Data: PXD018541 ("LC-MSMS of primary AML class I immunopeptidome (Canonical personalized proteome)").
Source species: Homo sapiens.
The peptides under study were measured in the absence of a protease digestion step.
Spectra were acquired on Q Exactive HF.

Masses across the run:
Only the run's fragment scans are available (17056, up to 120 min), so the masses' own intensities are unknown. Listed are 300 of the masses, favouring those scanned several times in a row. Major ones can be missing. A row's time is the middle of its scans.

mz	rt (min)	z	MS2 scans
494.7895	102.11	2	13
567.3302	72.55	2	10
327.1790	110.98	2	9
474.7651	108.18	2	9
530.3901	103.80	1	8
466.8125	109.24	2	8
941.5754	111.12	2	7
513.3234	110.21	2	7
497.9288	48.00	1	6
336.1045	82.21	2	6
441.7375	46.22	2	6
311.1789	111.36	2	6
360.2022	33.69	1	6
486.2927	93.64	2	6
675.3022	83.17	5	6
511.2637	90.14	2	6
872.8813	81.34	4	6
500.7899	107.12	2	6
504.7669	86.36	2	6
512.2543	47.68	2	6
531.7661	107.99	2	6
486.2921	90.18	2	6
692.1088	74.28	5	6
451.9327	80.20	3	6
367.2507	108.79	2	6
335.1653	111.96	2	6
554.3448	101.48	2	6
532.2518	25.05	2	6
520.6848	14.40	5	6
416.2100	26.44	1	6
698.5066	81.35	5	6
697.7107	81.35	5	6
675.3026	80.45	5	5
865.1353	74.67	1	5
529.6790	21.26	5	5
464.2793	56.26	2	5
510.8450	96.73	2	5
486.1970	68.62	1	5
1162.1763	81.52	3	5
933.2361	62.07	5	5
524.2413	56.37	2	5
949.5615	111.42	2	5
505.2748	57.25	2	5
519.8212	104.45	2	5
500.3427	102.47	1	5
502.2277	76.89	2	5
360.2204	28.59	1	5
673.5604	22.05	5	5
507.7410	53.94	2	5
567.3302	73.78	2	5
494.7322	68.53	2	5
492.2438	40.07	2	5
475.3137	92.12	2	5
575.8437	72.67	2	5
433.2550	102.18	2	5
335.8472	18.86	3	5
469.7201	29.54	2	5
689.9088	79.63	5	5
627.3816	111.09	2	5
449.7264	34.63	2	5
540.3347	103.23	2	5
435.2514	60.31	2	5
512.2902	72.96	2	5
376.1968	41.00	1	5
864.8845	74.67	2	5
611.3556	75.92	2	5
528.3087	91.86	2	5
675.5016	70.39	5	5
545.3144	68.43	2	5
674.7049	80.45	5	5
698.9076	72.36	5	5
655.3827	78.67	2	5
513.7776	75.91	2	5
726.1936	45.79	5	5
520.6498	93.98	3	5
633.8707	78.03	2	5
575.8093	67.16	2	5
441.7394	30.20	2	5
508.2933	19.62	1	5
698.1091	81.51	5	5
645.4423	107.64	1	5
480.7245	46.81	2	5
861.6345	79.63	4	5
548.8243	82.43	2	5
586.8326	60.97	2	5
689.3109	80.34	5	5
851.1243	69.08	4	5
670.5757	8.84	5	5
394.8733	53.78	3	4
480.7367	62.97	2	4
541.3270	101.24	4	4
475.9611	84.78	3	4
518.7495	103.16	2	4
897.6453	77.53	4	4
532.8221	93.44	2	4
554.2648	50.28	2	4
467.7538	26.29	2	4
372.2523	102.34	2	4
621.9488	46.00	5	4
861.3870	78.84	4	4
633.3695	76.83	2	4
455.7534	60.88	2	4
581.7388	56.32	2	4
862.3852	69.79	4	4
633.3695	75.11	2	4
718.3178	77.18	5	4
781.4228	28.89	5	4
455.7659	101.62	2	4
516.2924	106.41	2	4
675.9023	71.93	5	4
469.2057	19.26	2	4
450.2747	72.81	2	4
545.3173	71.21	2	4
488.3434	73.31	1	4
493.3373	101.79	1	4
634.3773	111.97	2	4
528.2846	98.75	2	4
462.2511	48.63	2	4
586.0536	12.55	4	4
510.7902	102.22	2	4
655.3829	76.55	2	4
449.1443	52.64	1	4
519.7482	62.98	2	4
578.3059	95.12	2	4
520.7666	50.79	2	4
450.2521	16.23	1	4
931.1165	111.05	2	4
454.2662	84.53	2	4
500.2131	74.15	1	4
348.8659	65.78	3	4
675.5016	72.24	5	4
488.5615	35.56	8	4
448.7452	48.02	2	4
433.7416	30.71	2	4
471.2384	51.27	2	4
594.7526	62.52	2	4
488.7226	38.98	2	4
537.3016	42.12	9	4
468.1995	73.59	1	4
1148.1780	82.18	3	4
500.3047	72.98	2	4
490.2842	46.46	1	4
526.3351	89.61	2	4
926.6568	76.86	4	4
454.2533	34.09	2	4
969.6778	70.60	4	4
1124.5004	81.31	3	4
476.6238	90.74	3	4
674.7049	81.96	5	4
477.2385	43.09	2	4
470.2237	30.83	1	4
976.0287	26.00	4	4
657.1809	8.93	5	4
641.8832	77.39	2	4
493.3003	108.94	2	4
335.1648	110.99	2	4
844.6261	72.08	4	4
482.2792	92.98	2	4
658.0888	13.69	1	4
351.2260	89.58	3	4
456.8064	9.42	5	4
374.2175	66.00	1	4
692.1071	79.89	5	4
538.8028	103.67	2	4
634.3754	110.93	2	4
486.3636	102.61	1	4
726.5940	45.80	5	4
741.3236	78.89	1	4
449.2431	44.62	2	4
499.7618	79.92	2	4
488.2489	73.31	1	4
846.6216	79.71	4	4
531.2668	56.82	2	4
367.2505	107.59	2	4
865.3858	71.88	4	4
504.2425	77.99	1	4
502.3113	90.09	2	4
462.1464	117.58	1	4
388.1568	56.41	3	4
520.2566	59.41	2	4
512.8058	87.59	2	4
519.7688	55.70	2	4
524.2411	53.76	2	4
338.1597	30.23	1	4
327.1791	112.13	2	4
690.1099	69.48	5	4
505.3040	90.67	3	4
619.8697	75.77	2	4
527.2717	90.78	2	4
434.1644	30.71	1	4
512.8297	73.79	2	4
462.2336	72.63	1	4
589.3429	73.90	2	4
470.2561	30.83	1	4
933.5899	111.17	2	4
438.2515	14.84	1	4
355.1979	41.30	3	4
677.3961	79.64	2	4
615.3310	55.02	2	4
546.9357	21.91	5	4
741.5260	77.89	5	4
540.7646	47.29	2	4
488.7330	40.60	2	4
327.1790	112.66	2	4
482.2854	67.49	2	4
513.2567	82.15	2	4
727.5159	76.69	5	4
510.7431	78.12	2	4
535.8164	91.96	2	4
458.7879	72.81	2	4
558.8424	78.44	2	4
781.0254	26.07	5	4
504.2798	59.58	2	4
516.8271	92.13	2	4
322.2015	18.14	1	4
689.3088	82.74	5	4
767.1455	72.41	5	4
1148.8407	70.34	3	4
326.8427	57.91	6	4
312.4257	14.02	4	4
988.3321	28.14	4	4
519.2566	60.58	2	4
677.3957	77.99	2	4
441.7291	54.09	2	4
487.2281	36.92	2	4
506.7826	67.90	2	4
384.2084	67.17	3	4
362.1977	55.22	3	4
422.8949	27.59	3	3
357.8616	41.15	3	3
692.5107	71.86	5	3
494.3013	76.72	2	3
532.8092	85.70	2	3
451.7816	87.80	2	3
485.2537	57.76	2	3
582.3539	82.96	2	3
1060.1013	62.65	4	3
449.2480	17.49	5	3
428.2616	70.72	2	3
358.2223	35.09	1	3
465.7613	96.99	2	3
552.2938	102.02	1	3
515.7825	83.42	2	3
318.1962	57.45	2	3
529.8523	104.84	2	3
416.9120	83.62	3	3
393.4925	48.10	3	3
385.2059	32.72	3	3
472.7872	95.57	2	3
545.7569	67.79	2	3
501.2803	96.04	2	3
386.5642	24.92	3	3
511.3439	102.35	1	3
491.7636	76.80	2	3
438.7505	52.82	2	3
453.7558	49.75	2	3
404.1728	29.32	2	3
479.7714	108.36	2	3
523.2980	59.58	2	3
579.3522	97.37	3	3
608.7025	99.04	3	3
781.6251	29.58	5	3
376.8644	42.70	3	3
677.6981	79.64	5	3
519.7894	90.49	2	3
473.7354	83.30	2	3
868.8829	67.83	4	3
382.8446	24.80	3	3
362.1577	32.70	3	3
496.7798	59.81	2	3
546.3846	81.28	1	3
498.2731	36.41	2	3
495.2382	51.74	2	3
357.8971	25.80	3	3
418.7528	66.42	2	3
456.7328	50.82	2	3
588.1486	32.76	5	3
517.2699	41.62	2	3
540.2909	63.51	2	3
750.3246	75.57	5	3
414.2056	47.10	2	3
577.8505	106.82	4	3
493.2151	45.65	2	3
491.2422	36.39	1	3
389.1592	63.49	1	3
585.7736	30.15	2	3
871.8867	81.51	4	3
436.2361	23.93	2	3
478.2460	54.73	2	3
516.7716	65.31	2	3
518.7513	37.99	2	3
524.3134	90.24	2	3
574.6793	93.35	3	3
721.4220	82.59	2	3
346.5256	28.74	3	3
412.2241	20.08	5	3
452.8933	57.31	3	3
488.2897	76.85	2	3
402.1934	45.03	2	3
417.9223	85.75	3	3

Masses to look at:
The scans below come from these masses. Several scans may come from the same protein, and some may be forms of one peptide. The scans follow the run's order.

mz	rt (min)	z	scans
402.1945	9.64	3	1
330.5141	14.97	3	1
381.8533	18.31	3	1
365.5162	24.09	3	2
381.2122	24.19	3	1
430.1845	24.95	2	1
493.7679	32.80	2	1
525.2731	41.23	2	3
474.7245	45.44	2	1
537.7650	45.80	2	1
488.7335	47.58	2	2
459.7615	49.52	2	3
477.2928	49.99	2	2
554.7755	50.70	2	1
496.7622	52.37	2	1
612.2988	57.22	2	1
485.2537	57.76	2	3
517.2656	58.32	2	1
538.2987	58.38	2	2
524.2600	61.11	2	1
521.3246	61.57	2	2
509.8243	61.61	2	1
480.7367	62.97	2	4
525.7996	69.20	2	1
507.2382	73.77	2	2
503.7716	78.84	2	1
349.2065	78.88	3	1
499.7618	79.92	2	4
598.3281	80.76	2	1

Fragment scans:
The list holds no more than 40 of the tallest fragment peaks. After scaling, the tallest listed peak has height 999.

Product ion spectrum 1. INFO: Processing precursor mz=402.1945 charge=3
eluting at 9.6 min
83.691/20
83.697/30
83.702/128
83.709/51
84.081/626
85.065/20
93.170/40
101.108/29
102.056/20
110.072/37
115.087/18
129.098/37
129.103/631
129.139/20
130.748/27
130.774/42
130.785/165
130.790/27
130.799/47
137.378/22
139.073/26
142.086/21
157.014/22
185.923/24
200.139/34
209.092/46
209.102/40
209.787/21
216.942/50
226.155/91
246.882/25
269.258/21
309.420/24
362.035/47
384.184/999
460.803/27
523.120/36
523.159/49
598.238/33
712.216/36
Best match: no reliable match

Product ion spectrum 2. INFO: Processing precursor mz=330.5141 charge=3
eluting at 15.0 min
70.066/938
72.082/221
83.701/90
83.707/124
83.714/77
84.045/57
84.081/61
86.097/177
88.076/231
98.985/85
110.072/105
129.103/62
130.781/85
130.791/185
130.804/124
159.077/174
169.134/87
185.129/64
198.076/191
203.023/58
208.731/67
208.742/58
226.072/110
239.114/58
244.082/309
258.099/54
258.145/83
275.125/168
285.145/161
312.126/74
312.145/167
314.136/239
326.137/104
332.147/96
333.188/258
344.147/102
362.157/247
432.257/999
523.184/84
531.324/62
Best match: HHSPVGTRV
Confidence: secure
Assigned peaks: immonium P = 70.066, immonium V = 72.082, immonium H = 110.072, GT internal = 159.077, VGT internal = 258.145, b2 = 275.125, b3-H2O = 344.147, b3 = 362.157, y4 = 432.257, y5 = 531.324

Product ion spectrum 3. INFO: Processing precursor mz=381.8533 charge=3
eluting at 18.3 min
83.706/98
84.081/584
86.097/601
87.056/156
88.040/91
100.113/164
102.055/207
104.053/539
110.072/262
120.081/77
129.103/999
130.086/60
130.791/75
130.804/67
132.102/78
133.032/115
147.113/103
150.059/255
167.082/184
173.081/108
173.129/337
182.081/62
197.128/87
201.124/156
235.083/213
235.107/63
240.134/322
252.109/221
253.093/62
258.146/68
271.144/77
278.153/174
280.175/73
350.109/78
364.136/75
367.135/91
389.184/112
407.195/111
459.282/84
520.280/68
Best match: NHDKEIEKM
Confidence: secure
Assigned peaks: immonium K-NH3 = 84.081, immonium L/I = 86.097, a1 = 87.056, immonium D = 88.040, immonium E = 102.055, immonium M = 104.053, immonium H = 110.072, y1 = 150.059, b2-NH3 = 235.083, b2 = 252.109, y2 = 278.153, b3-NH3 = 350.109, b3 = 367.135, y3-H2O = 389.184, y3 = 407.195, y4 = 520.280

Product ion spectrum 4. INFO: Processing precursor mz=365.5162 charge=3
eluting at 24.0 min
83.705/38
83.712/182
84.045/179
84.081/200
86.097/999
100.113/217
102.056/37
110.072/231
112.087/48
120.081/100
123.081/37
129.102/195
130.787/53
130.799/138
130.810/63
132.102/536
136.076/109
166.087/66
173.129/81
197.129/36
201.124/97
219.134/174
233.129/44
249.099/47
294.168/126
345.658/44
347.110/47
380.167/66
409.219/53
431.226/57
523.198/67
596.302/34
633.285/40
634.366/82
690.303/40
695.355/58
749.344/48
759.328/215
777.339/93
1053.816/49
Best match: RHHSDGSVSL
Confidence: secure
Assigned peaks: immonium L/I = 86.097, immonium H = 110.072, immonium R-NH3 = 112.087, y1 = 132.102, y2-H2O = 201.124, y2 = 219.134, b2 = 294.168, b6++ = 345.658, b7-H2O++ = 380.167, b3 = 431.226, b5 = 633.285, b6 = 690.303, a7 = 749.344, b7-H2O = 759.328, b7 = 777.339

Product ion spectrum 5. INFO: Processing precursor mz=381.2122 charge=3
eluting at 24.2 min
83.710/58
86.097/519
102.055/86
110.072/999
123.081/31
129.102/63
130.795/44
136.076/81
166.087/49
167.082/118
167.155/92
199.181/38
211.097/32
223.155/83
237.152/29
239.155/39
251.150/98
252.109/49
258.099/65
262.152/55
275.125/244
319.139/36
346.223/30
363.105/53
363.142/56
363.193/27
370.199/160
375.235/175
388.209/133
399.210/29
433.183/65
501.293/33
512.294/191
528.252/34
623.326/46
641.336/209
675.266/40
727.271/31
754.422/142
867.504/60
Best match: HHLIEHSRL
Confidence: secure
Assigned peaks: immonium L/I = 86.097, immonium E = 102.055, immonium H = 110.072, b4++ = 251.150, b2 = 275.125, b3-H2O = 370.199, y3 = 375.235, b3 = 388.209, b4 = 501.293, y4 = 512.294, y5-H2O = 623.326, y5 = 641.336, y6 = 754.422, y7 = 867.504

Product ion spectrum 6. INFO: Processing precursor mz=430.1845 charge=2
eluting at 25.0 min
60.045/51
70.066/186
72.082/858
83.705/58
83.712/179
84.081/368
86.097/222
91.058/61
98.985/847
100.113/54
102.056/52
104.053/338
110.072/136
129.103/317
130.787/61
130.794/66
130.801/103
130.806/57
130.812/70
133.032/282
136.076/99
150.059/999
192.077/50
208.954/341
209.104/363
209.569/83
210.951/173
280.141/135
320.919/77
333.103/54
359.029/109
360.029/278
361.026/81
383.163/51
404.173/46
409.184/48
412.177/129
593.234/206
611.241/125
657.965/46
Best match: AHAEDSVM
Confidence: secure
Assigned peaks: immonium S = 60.045, immonium V = 72.082, immonium E = 102.056, immonium M = 104.053, immonium H = 110.072, y1 = 150.059, b2 = 209.104, b3 = 280.141, b4 = 409.184, b6-H2O = 593.234, b6 = 611.241

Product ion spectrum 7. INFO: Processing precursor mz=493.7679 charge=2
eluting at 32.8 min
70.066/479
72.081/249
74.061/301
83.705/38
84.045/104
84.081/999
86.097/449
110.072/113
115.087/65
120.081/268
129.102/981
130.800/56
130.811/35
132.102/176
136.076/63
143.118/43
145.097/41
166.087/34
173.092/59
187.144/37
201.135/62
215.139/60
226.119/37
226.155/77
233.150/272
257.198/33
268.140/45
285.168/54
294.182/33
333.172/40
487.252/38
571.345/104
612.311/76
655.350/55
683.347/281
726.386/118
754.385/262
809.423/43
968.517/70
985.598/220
Best match: QRPETAATL
Confidence: secure
Assigned peaks: immonium P = 70.066, immonium T = 74.061, immonium E-H2O = 84.045, immonium L/I = 86.097, y1 = 132.102, y2-H2O = 215.139, y2 = 233.150, b2-NH3 = 268.140, b2 = 285.168, b6-H2O++ = 333.172, b5 = 612.311, a6 = 655.350, b6 = 683.347, a7 = 726.386, b7 = 754.385

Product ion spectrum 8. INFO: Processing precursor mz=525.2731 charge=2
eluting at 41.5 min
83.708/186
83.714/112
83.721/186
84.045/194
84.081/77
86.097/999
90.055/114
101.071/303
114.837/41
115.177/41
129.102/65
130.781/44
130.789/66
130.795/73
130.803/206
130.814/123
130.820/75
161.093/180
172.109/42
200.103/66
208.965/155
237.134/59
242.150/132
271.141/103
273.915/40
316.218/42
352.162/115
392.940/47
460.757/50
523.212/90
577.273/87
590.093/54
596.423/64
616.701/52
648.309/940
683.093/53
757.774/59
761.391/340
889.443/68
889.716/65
Best match: VHDPAGALQAA
Confidence: secure
Assigned peaks: immonium Q-NH3 = 84.045, immonium L/I = 86.097, y1 = 90.055, immonium Q = 101.071, y2 = 161.093, QA-CO internal = 172.109, QA internal = 200.103, b2 = 237.134, LQ internal = 242.150, y3-H2O = 271.141, b3 = 352.162, b6 = 577.273, b7 = 648.309, b8 = 761.391, b9 = 889.443

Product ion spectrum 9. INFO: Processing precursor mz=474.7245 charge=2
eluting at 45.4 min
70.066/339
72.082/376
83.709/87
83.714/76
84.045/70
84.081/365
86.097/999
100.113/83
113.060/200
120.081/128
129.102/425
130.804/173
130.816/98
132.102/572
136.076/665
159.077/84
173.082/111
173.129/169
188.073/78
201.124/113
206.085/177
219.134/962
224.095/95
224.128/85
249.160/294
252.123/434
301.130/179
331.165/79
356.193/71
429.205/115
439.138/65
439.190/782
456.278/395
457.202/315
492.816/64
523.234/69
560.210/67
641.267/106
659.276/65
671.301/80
Best match: YHGDSVASL
Confidence: secure
Assigned peaks: immonium V = 72.082, immonium L/I = 86.097, y1 = 132.102, immonium Y = 136.076, AS internal = 159.077, y2-H2O = 201.124, y2 = 219.134, b2 = 301.130, b5 = 560.210, b6-H2O = 641.267, b6 = 659.276

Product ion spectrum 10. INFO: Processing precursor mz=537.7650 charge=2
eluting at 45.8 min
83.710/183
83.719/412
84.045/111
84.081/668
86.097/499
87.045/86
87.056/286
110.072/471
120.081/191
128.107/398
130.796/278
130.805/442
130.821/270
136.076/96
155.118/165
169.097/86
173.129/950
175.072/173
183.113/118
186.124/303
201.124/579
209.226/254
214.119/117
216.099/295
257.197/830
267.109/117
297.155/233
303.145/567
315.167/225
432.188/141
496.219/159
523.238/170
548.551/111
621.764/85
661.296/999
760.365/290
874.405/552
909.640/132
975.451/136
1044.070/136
Best match: VTNVTQEHF
Confidence: secure
Assigned peaks: immonium E-H2O = 84.045, immonium N = 87.056, immonium H = 110.072, immonium F = 120.081, a2 = 173.129, b2-H2O = 183.113, NV-CO internal = 186.124, b2 = 201.124, NV internal = 214.119, TN internal = 216.099, EH internal = 267.109, b3-H2O = 297.155, y2 = 303.145, b3 = 315.167, y3 = 432.188, TQEH internal = 496.219, y5 = 661.296, y6 = 760.365, y7 = 874.405, y8 = 975.451

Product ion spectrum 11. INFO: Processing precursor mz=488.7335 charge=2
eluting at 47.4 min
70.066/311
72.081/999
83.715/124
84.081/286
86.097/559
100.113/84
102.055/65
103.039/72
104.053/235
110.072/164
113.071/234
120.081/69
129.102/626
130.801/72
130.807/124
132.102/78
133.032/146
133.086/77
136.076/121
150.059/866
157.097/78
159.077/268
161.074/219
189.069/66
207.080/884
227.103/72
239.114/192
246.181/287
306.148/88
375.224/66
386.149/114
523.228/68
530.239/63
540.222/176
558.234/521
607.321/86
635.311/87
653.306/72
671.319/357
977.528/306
Best match: THM[Oxidation]TAIVGM
Confidence: secure
Assigned peaks: immonium V = 72.081, immonium L/I = 86.097, immonium M = 104.053, immonium H = 110.072, VG-CO internal = 129.102, y1 = 150.059, VG internal = 157.097, y2-H2O = 189.069, y2 = 207.080, b2 = 239.114, y3 = 306.148, b3 = 386.149, a5 = 530.239, b5-H2O = 540.222, b5 = 558.234, b6-CH4SO = 607.321, b6-H2O = 653.306, b6 = 671.319

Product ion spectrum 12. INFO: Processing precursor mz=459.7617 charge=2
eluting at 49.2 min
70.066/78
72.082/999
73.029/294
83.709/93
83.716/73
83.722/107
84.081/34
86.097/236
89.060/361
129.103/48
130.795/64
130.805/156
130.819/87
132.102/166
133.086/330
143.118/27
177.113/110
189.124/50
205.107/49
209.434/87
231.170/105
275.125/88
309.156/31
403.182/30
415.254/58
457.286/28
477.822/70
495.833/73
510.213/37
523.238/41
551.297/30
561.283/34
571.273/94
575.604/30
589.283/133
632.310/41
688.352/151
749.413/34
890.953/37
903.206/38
Best match: HHGASVVVL
Confidence: secure
Assigned peaks: immonium V = 72.082, immonium L/I = 86.097, y1 = 132.102, y2 = 231.170, b2 = 275.125, b4 = 403.182, b6-H2O = 571.273, b6 = 589.283, b7 = 688.352

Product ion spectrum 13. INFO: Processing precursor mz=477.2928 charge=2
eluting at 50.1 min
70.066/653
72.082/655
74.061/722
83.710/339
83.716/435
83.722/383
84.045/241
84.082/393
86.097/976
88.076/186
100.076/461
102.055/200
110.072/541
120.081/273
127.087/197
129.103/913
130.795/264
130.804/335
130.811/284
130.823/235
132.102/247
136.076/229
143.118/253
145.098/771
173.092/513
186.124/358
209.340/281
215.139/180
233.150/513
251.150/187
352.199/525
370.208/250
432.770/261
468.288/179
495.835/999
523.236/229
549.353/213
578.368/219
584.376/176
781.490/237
Best match: ATGKLLHTL
Confidence: probable
Assigned peaks: immonium T = 74.061, immonium K-NH3 = 84.082, immonium L/I = 86.097, immonium H = 110.072, y1 = 132.102, a2 = 145.098, b2 = 173.092, y2-H2O = 215.139, y2 = 233.150, y3-H2O = 352.199, y3 = 370.208, y8-H2O++ = 432.770, parent-H2O++ = 468.288, y5-H2O = 578.368, b6 = 584.376, y7 = 781.490

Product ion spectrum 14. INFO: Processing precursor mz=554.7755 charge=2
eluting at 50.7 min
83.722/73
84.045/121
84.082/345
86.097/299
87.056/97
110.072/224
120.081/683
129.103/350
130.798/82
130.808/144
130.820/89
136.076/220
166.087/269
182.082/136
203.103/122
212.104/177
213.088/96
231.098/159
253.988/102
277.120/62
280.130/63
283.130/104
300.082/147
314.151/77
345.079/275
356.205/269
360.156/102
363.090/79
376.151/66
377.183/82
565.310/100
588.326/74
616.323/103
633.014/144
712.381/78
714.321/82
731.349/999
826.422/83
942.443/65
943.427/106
Best match: KGHEIFNTY
Confidence: secure
Assigned peaks: immonium E-H2O = 84.045, immonium K-NH3 = 84.082, immonium L/I = 86.097, immonium N = 87.056, immonium H = 110.072, immonium F = 120.081, immonium Y = 136.076, y1 = 182.082, y2 = 283.130, b5 = 565.310, b6 = 712.381, b7 = 826.422

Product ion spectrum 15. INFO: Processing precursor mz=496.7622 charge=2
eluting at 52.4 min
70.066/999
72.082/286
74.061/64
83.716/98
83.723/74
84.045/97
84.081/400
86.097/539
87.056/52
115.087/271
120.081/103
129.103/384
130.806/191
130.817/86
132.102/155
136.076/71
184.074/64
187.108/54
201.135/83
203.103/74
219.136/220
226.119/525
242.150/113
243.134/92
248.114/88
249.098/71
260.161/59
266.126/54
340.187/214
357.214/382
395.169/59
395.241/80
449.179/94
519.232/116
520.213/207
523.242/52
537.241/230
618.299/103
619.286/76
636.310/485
Best match: QHEAAVPQL
Confidence: secure
Assigned peaks: immonium P = 70.066, immonium V = 72.082, immonium E-H2O = 84.045, immonium L/I = 86.097, y1 = 132.102, PQ internal = 226.119, y2-H2O = 242.150, y2-NH3 = 243.134, b2-H2O = 248.114, b2-NH3 = 249.098, y2 = 260.161, b2 = 266.126, y3-NH3 = 340.187, y3 = 357.214, b3 = 395.169, b4-NH3 = 449.179, b5-H2O = 519.232, b5-NH3 = 520.213, b5 = 537.241, b6-H2O = 618.299, b6-NH3 = 619.286, b6 = 636.310

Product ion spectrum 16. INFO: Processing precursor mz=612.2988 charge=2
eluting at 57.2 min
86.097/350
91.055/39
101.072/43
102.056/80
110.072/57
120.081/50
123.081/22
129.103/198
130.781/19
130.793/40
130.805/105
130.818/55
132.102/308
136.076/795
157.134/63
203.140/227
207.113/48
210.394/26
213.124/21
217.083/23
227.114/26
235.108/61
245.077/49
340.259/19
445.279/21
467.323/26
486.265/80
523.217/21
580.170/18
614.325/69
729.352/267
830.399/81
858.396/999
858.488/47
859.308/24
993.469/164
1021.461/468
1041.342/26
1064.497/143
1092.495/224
Best match: SRLEQDEYAL
Confidence: secure
Assigned peaks: immonium L/I = 86.097, immonium Q = 101.072, immonium E = 102.056, y1 = 132.102, immonium Y = 136.076, y2 = 203.140, YA-CO internal = 207.113, DE-CO internal = 217.083, b2-NH3 = 227.114, YA internal = 235.108, DE internal = 245.077, b4 = 486.265, b5 = 614.325, b6 = 729.352, a7 = 830.399, b7 = 858.396, a8 = 993.469, b8 = 1021.461, a9 = 1064.497, b9 = 1092.495

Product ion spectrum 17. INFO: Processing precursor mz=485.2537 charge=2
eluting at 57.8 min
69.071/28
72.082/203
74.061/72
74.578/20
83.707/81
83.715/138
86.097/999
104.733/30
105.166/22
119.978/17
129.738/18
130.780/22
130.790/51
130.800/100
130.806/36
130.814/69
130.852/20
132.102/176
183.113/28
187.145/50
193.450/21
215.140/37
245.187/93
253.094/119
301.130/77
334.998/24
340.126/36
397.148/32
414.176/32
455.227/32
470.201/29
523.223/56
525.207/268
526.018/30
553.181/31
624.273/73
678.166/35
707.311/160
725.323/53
Best match: DHSGQVTIL
Confidence: secure
Assigned peaks: immonium V = 72.082, immonium T = 74.061, immonium L/I = 86.097, y1 = 132.102, TI-CO internal = 187.145, TI internal = 215.140, y2 = 245.187, b2 = 253.094, b3 = 340.126, b4 = 397.148, b5 = 525.207, b6 = 624.273, b7-H2O = 707.311, b7 = 725.323

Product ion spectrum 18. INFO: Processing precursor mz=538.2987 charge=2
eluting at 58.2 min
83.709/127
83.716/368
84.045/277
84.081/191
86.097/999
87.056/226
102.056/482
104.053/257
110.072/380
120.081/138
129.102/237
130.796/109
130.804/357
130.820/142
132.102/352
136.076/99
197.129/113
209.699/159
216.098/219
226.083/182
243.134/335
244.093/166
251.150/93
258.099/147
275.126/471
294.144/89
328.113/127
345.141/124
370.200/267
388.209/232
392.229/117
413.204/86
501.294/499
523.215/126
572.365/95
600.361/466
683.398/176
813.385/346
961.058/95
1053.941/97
Best match: HHLLVTNEL
Confidence: secure
Assigned peaks: immonium E-H2O = 84.045, immonium L/I = 86.097, immonium N = 87.056, immonium E = 102.056, immonium H = 110.072, y1 = 132.102, TN internal = 216.098, NE-H2O internal = 226.083, y2-H2O = 243.134, NE internal = 244.093, b4++ = 251.150, b2 = 275.126, TNE internal = 345.141, b3-H2O = 370.200, b3 = 388.209, b4 = 501.294, a5 = 572.365, b5 = 600.361, b6-H2O = 683.398

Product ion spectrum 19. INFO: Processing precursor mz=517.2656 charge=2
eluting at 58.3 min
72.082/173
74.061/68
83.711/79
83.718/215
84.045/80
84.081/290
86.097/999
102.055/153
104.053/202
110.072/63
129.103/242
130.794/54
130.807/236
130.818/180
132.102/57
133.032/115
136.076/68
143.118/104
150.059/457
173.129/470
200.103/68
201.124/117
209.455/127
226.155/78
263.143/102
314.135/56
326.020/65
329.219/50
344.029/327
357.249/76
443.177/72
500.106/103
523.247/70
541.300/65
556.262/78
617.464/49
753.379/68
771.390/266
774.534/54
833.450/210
Best match: KSLPDTELM
Confidence: secure
Assigned peaks: immonium T = 74.061, immonium E-H2O = 84.045, immonium K-NH3 = 84.081, immonium L/I = 86.097, immonium E = 102.055, immonium M = 104.053, y1 = 150.059, y2 = 263.143, PDT internal = 314.135, b3 = 329.219, PDTE internal = 443.177, b5 = 541.300, PDTEL internal = 556.262, b7-H2O = 753.379, b7 = 771.390

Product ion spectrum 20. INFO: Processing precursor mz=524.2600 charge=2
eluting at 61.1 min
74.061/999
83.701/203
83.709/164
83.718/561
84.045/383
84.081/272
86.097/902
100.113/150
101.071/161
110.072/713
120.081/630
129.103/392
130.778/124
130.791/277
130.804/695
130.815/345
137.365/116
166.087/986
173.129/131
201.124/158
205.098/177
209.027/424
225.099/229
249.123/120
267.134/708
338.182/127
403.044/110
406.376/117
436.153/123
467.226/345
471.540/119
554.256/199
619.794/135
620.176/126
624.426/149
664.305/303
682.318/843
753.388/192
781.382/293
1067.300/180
Best match: HSLESQVTF
Confidence: secure
Assigned peaks: immonium T = 74.061, immonium E-H2O = 84.045, immonium L/I = 86.097, immonium Q = 101.071, immonium H = 110.072, immonium F = 120.081, y1 = 166.087, SL-CO internal = 173.129, SL internal = 201.124, b2 = 225.099, y2-H2O = 249.123, y2 = 267.134, b3 = 338.182, b4 = 467.226, b5 = 554.256, b6-H2O = 664.305, b6 = 682.318, a7 = 753.388, b7 = 781.382

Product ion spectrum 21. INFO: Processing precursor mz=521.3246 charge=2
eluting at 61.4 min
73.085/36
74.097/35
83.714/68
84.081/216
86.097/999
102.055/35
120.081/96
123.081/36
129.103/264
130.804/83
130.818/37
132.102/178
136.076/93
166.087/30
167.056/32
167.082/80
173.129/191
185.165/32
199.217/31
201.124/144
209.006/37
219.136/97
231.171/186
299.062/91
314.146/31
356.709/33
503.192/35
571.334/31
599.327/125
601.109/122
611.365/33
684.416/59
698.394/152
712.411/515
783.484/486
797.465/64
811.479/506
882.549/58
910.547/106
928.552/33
Best match: ISVRQQVVL
Confidence: secure
Assigned peaks: immonium L/I = 86.097, y1 = 132.102, a2 = 173.129, b2 = 201.124, y2 = 231.171, b6++ = 356.709, a6 = 684.416, b6 = 712.411, a7 = 783.484, b7 = 811.479, a8 = 882.549, b8 = 910.547, y8 = 928.552

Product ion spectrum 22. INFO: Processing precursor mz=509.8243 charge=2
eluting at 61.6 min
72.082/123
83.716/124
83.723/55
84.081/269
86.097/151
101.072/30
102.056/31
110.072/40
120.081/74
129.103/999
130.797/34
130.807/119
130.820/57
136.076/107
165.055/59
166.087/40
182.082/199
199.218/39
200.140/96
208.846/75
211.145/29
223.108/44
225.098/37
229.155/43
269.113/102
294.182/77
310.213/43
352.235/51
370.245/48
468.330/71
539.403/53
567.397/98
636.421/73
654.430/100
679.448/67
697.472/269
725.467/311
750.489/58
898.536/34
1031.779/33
Best match: RVLVVSAKF
Confidence: secure
Assigned peaks: immonium V = 72.082, immonium K-NH3 = 84.081, immonium L/I = 86.097, immonium F = 120.081, y1 = 166.087, y2 = 294.182, b3-NH3 = 352.235, b4 = 468.330, a5 = 539.403, b5 = 567.397, b6-H2O = 636.421, b6 = 654.430, a7 = 697.472, b7 = 725.467

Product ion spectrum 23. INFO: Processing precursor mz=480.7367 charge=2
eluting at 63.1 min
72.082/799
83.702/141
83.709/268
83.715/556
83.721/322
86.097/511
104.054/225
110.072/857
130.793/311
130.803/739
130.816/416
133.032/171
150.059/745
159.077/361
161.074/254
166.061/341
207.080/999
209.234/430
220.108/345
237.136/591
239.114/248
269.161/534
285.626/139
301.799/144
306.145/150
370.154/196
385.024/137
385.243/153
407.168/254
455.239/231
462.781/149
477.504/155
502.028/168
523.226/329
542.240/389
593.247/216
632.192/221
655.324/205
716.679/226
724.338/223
Compared with scan 11, this peptide measures about 15.99 Da lighter. Recurring here: scan 11's b2, y1, y2 and y3. Moved by the same mass: that scan's b3 to 370.154, b5 to 542.240, b6 to 655.324.
Best match: THMTAIVGM
Confidence: secure
Assigned peaks: immonium V = 72.082, immonium L/I = 86.097, immonium M = 104.054, immonium H = 110.072, y1 = 150.059, y2 = 207.080, b2 = 239.114, y3 = 306.145, b3 = 370.154, TAIV internal = 385.243, b5 = 542.240, b6 = 655.324

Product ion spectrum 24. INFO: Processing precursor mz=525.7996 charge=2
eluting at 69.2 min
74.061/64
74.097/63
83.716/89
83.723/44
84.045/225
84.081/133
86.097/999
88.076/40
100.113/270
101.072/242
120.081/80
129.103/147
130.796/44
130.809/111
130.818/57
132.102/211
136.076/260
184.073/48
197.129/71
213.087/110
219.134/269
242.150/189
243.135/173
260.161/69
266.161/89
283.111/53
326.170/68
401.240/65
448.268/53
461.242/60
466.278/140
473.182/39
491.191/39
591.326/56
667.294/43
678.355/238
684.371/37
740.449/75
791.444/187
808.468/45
Best match: KHSLPDIQL
Confidence: secure
Assigned peaks: immonium Q-NH3 = 84.045, immonium K-NH3 = 84.081, immonium L/I = 86.097, immonium Q = 101.072, y1 = 132.102, PD internal = 213.087, y2-H2O = 242.150, y2-NH3 = 243.135, y2 = 260.161, b2 = 266.161, LPD internal = 326.170, b4-H2O = 448.268, b4 = 466.278, b6 = 678.355, b7 = 791.444

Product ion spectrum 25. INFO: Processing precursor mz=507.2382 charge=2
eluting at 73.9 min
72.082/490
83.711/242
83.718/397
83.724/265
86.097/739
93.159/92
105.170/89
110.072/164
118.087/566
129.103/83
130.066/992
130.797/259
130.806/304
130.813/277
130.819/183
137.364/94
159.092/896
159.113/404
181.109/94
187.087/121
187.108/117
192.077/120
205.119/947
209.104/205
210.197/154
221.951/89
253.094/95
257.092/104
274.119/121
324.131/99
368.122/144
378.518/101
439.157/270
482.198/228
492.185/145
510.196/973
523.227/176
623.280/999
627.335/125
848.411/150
Best match: AHDDAIWSV
Confidence: secure
Assigned peaks: immonium V = 72.082, immonium L/I = 86.097, immonium H = 110.072, y1 = 118.087, immonium W = 159.092, a2 = 181.109, y2-H2O = 187.108, y2 = 205.119, b2 = 209.104, HD internal = 253.094, WS internal = 274.119, b3 = 324.131, HDD internal = 368.122, b4 = 439.157, a5 = 482.198, b5-H2O = 492.185, b5 = 510.196, b6 = 623.280

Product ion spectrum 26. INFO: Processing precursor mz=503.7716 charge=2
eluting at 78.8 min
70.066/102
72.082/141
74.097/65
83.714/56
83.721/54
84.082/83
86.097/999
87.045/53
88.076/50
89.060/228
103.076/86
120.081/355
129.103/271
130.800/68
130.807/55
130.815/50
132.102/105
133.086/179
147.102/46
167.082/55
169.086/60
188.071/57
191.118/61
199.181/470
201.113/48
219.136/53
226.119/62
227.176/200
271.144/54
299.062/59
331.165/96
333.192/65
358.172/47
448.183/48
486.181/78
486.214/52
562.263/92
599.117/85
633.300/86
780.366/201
Best match: IIFAGGDKW
Confidence: secure
Assigned peaks: immonium K-NH3 = 84.082, immonium L/I = 86.097, immonium F = 120.081, a2 = 199.181, b2 = 227.176, y2 = 333.192, GGDK internal = 358.172, y5 = 562.263, y6 = 633.300, y7 = 780.366

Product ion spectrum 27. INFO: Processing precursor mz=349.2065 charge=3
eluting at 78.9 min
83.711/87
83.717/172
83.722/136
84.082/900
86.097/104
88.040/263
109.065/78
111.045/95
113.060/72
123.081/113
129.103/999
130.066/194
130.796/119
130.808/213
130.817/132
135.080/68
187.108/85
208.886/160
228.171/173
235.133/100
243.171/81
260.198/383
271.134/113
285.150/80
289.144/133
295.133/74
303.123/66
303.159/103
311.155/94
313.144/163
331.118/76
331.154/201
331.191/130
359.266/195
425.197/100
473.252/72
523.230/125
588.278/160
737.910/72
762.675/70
Best match: KSWADVVKL
Confidence: probable
Assigned peaks: immonium K-NH3 = 84.082, immonium L/I = 86.097, immonium D = 88.040, y2-NH3 = 243.171, y2 = 260.198, y3 = 359.266, b4 = 473.252, b5 = 588.278

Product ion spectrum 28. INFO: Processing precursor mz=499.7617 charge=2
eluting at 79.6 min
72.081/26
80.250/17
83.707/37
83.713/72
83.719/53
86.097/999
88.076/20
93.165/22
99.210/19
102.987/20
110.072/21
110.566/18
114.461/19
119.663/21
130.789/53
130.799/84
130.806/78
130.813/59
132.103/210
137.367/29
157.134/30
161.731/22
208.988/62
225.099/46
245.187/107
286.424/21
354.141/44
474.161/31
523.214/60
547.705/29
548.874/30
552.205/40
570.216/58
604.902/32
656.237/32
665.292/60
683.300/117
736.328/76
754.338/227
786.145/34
Best match: SHEDTLALL
Confidence: secure
Assigned peaks: immonium L/I = 86.097, immonium H = 110.072, y1 = 132.103, b2 = 225.099, y2 = 245.187, b3 = 354.141, b5-H2O = 552.205, b5 = 570.216, b6-H2O = 665.292, b6 = 683.300, b7-H2O = 736.328, b7 = 754.338

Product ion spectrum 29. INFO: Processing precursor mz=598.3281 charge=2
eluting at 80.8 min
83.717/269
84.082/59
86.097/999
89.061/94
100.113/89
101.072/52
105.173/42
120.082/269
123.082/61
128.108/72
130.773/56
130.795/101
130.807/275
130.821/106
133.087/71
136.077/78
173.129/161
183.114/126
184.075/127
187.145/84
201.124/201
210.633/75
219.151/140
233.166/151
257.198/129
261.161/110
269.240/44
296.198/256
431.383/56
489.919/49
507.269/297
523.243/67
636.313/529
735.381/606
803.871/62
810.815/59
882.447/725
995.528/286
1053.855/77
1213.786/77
Best match: VTIFVEGQRF
Confidence: secure
Assigned peaks: immonium L/I = 86.097, immonium Q = 101.072, immonium F = 120.082, a2 = 173.129, b2-H2O = 183.114, b2 = 201.124, IF-CO internal = 233.166, IF internal = 261.161, b3-H2O = 296.198, y4 = 507.269, y5 = 636.313, y6 = 735.381, y7 = 882.447, y8 = 995.528

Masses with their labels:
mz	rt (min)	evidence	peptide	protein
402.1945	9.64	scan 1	not assigned	-
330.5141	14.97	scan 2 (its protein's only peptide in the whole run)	HHSPVGTRV	POMK (rests on one peptide)
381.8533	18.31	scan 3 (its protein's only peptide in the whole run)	NHDKEIEKM	EXOC6 (rests on one peptide)
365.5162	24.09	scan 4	RHHSDGSVSL	TAPBP
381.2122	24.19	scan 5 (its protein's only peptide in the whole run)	HHLIEHSRL	ZEB2 (rests on one peptide)
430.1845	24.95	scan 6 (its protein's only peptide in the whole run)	AHAEDSVM	SERBP1 (rests on one peptide)
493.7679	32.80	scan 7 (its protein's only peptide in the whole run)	QRPETAATL	MRPS6 (rests on one peptide)
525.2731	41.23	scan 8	VHDPAGALQAA	TAPBP
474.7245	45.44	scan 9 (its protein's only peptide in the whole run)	YHGDSVASL	MCCC2 (rests on one peptide)
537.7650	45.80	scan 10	VTNVTQEHF	NEGR1
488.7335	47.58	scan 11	THM[Oxidation]TAIVGM	ACLY
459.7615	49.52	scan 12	HHGASVVVL	TTC28
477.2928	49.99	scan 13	ATGKLLHTL	SKIC8
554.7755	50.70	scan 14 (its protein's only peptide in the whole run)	KGHEIFNTY	SETD6 (rests on one peptide)
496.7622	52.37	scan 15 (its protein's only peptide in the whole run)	QHEAAVPQL	DOHH (rests on one peptide)
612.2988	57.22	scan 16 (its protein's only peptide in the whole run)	SRLEQDEYAL	HADHB (rests on one peptide)
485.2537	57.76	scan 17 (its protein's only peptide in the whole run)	DHSGQVTIL	WDFY2 (rests on one peptide)
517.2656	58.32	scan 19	KSLPDTELM	MKI67
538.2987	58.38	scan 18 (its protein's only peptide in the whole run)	HHLLVTNEL	QTRT2 (rests on one peptide)
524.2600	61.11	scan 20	HSLESQVTF	DOCK8
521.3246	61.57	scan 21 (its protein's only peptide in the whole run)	ISVRQQVVL	EXOSC10 (rests on one peptide)
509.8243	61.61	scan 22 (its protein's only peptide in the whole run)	RVLVVSAKF	BOLA2 (rests on one peptide)
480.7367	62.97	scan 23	THMTAIVGM	ACLY
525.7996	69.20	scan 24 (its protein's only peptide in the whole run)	KHSLPDIQL	MMRN1 (rests on one peptide)
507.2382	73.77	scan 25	AHDDAIWSV	SKIC8
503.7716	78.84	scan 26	IIFAGGDKW	NEGR1
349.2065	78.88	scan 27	KSWADVVKL	MKI67
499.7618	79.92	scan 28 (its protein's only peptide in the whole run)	SHEDTLALL	SUN2 (rests on one peptide)
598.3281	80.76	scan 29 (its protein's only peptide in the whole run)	VTIFVEGQRF	BACH1 (rests on one peptide)

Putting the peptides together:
- Scans 4 and 8: 2 peptides of Tapasin (TAPBP, O15533). These scans cover residues 68-78 and 353-362 of its 448 residues.
- Scans 10 and 26: 2 peptides of Neuronal growth regulator 1 (NEGR1, Q7Z3B1). These scans cover residues 77-85 and 284-292 of its 354 residues.
- Scans 13 and 25: 2 peptides of Superkiller complex protein 8 (SKIC8, Q9GZS3). These scans cover residues 14-22 and 178-186 of its 305 residues.
- Scans 19 and 27: 2 peptides of Proliferation marker protein Ki-67 (MKI67, P46013). These scans cover residues 659-667 and 968-976 of its 3256 residues.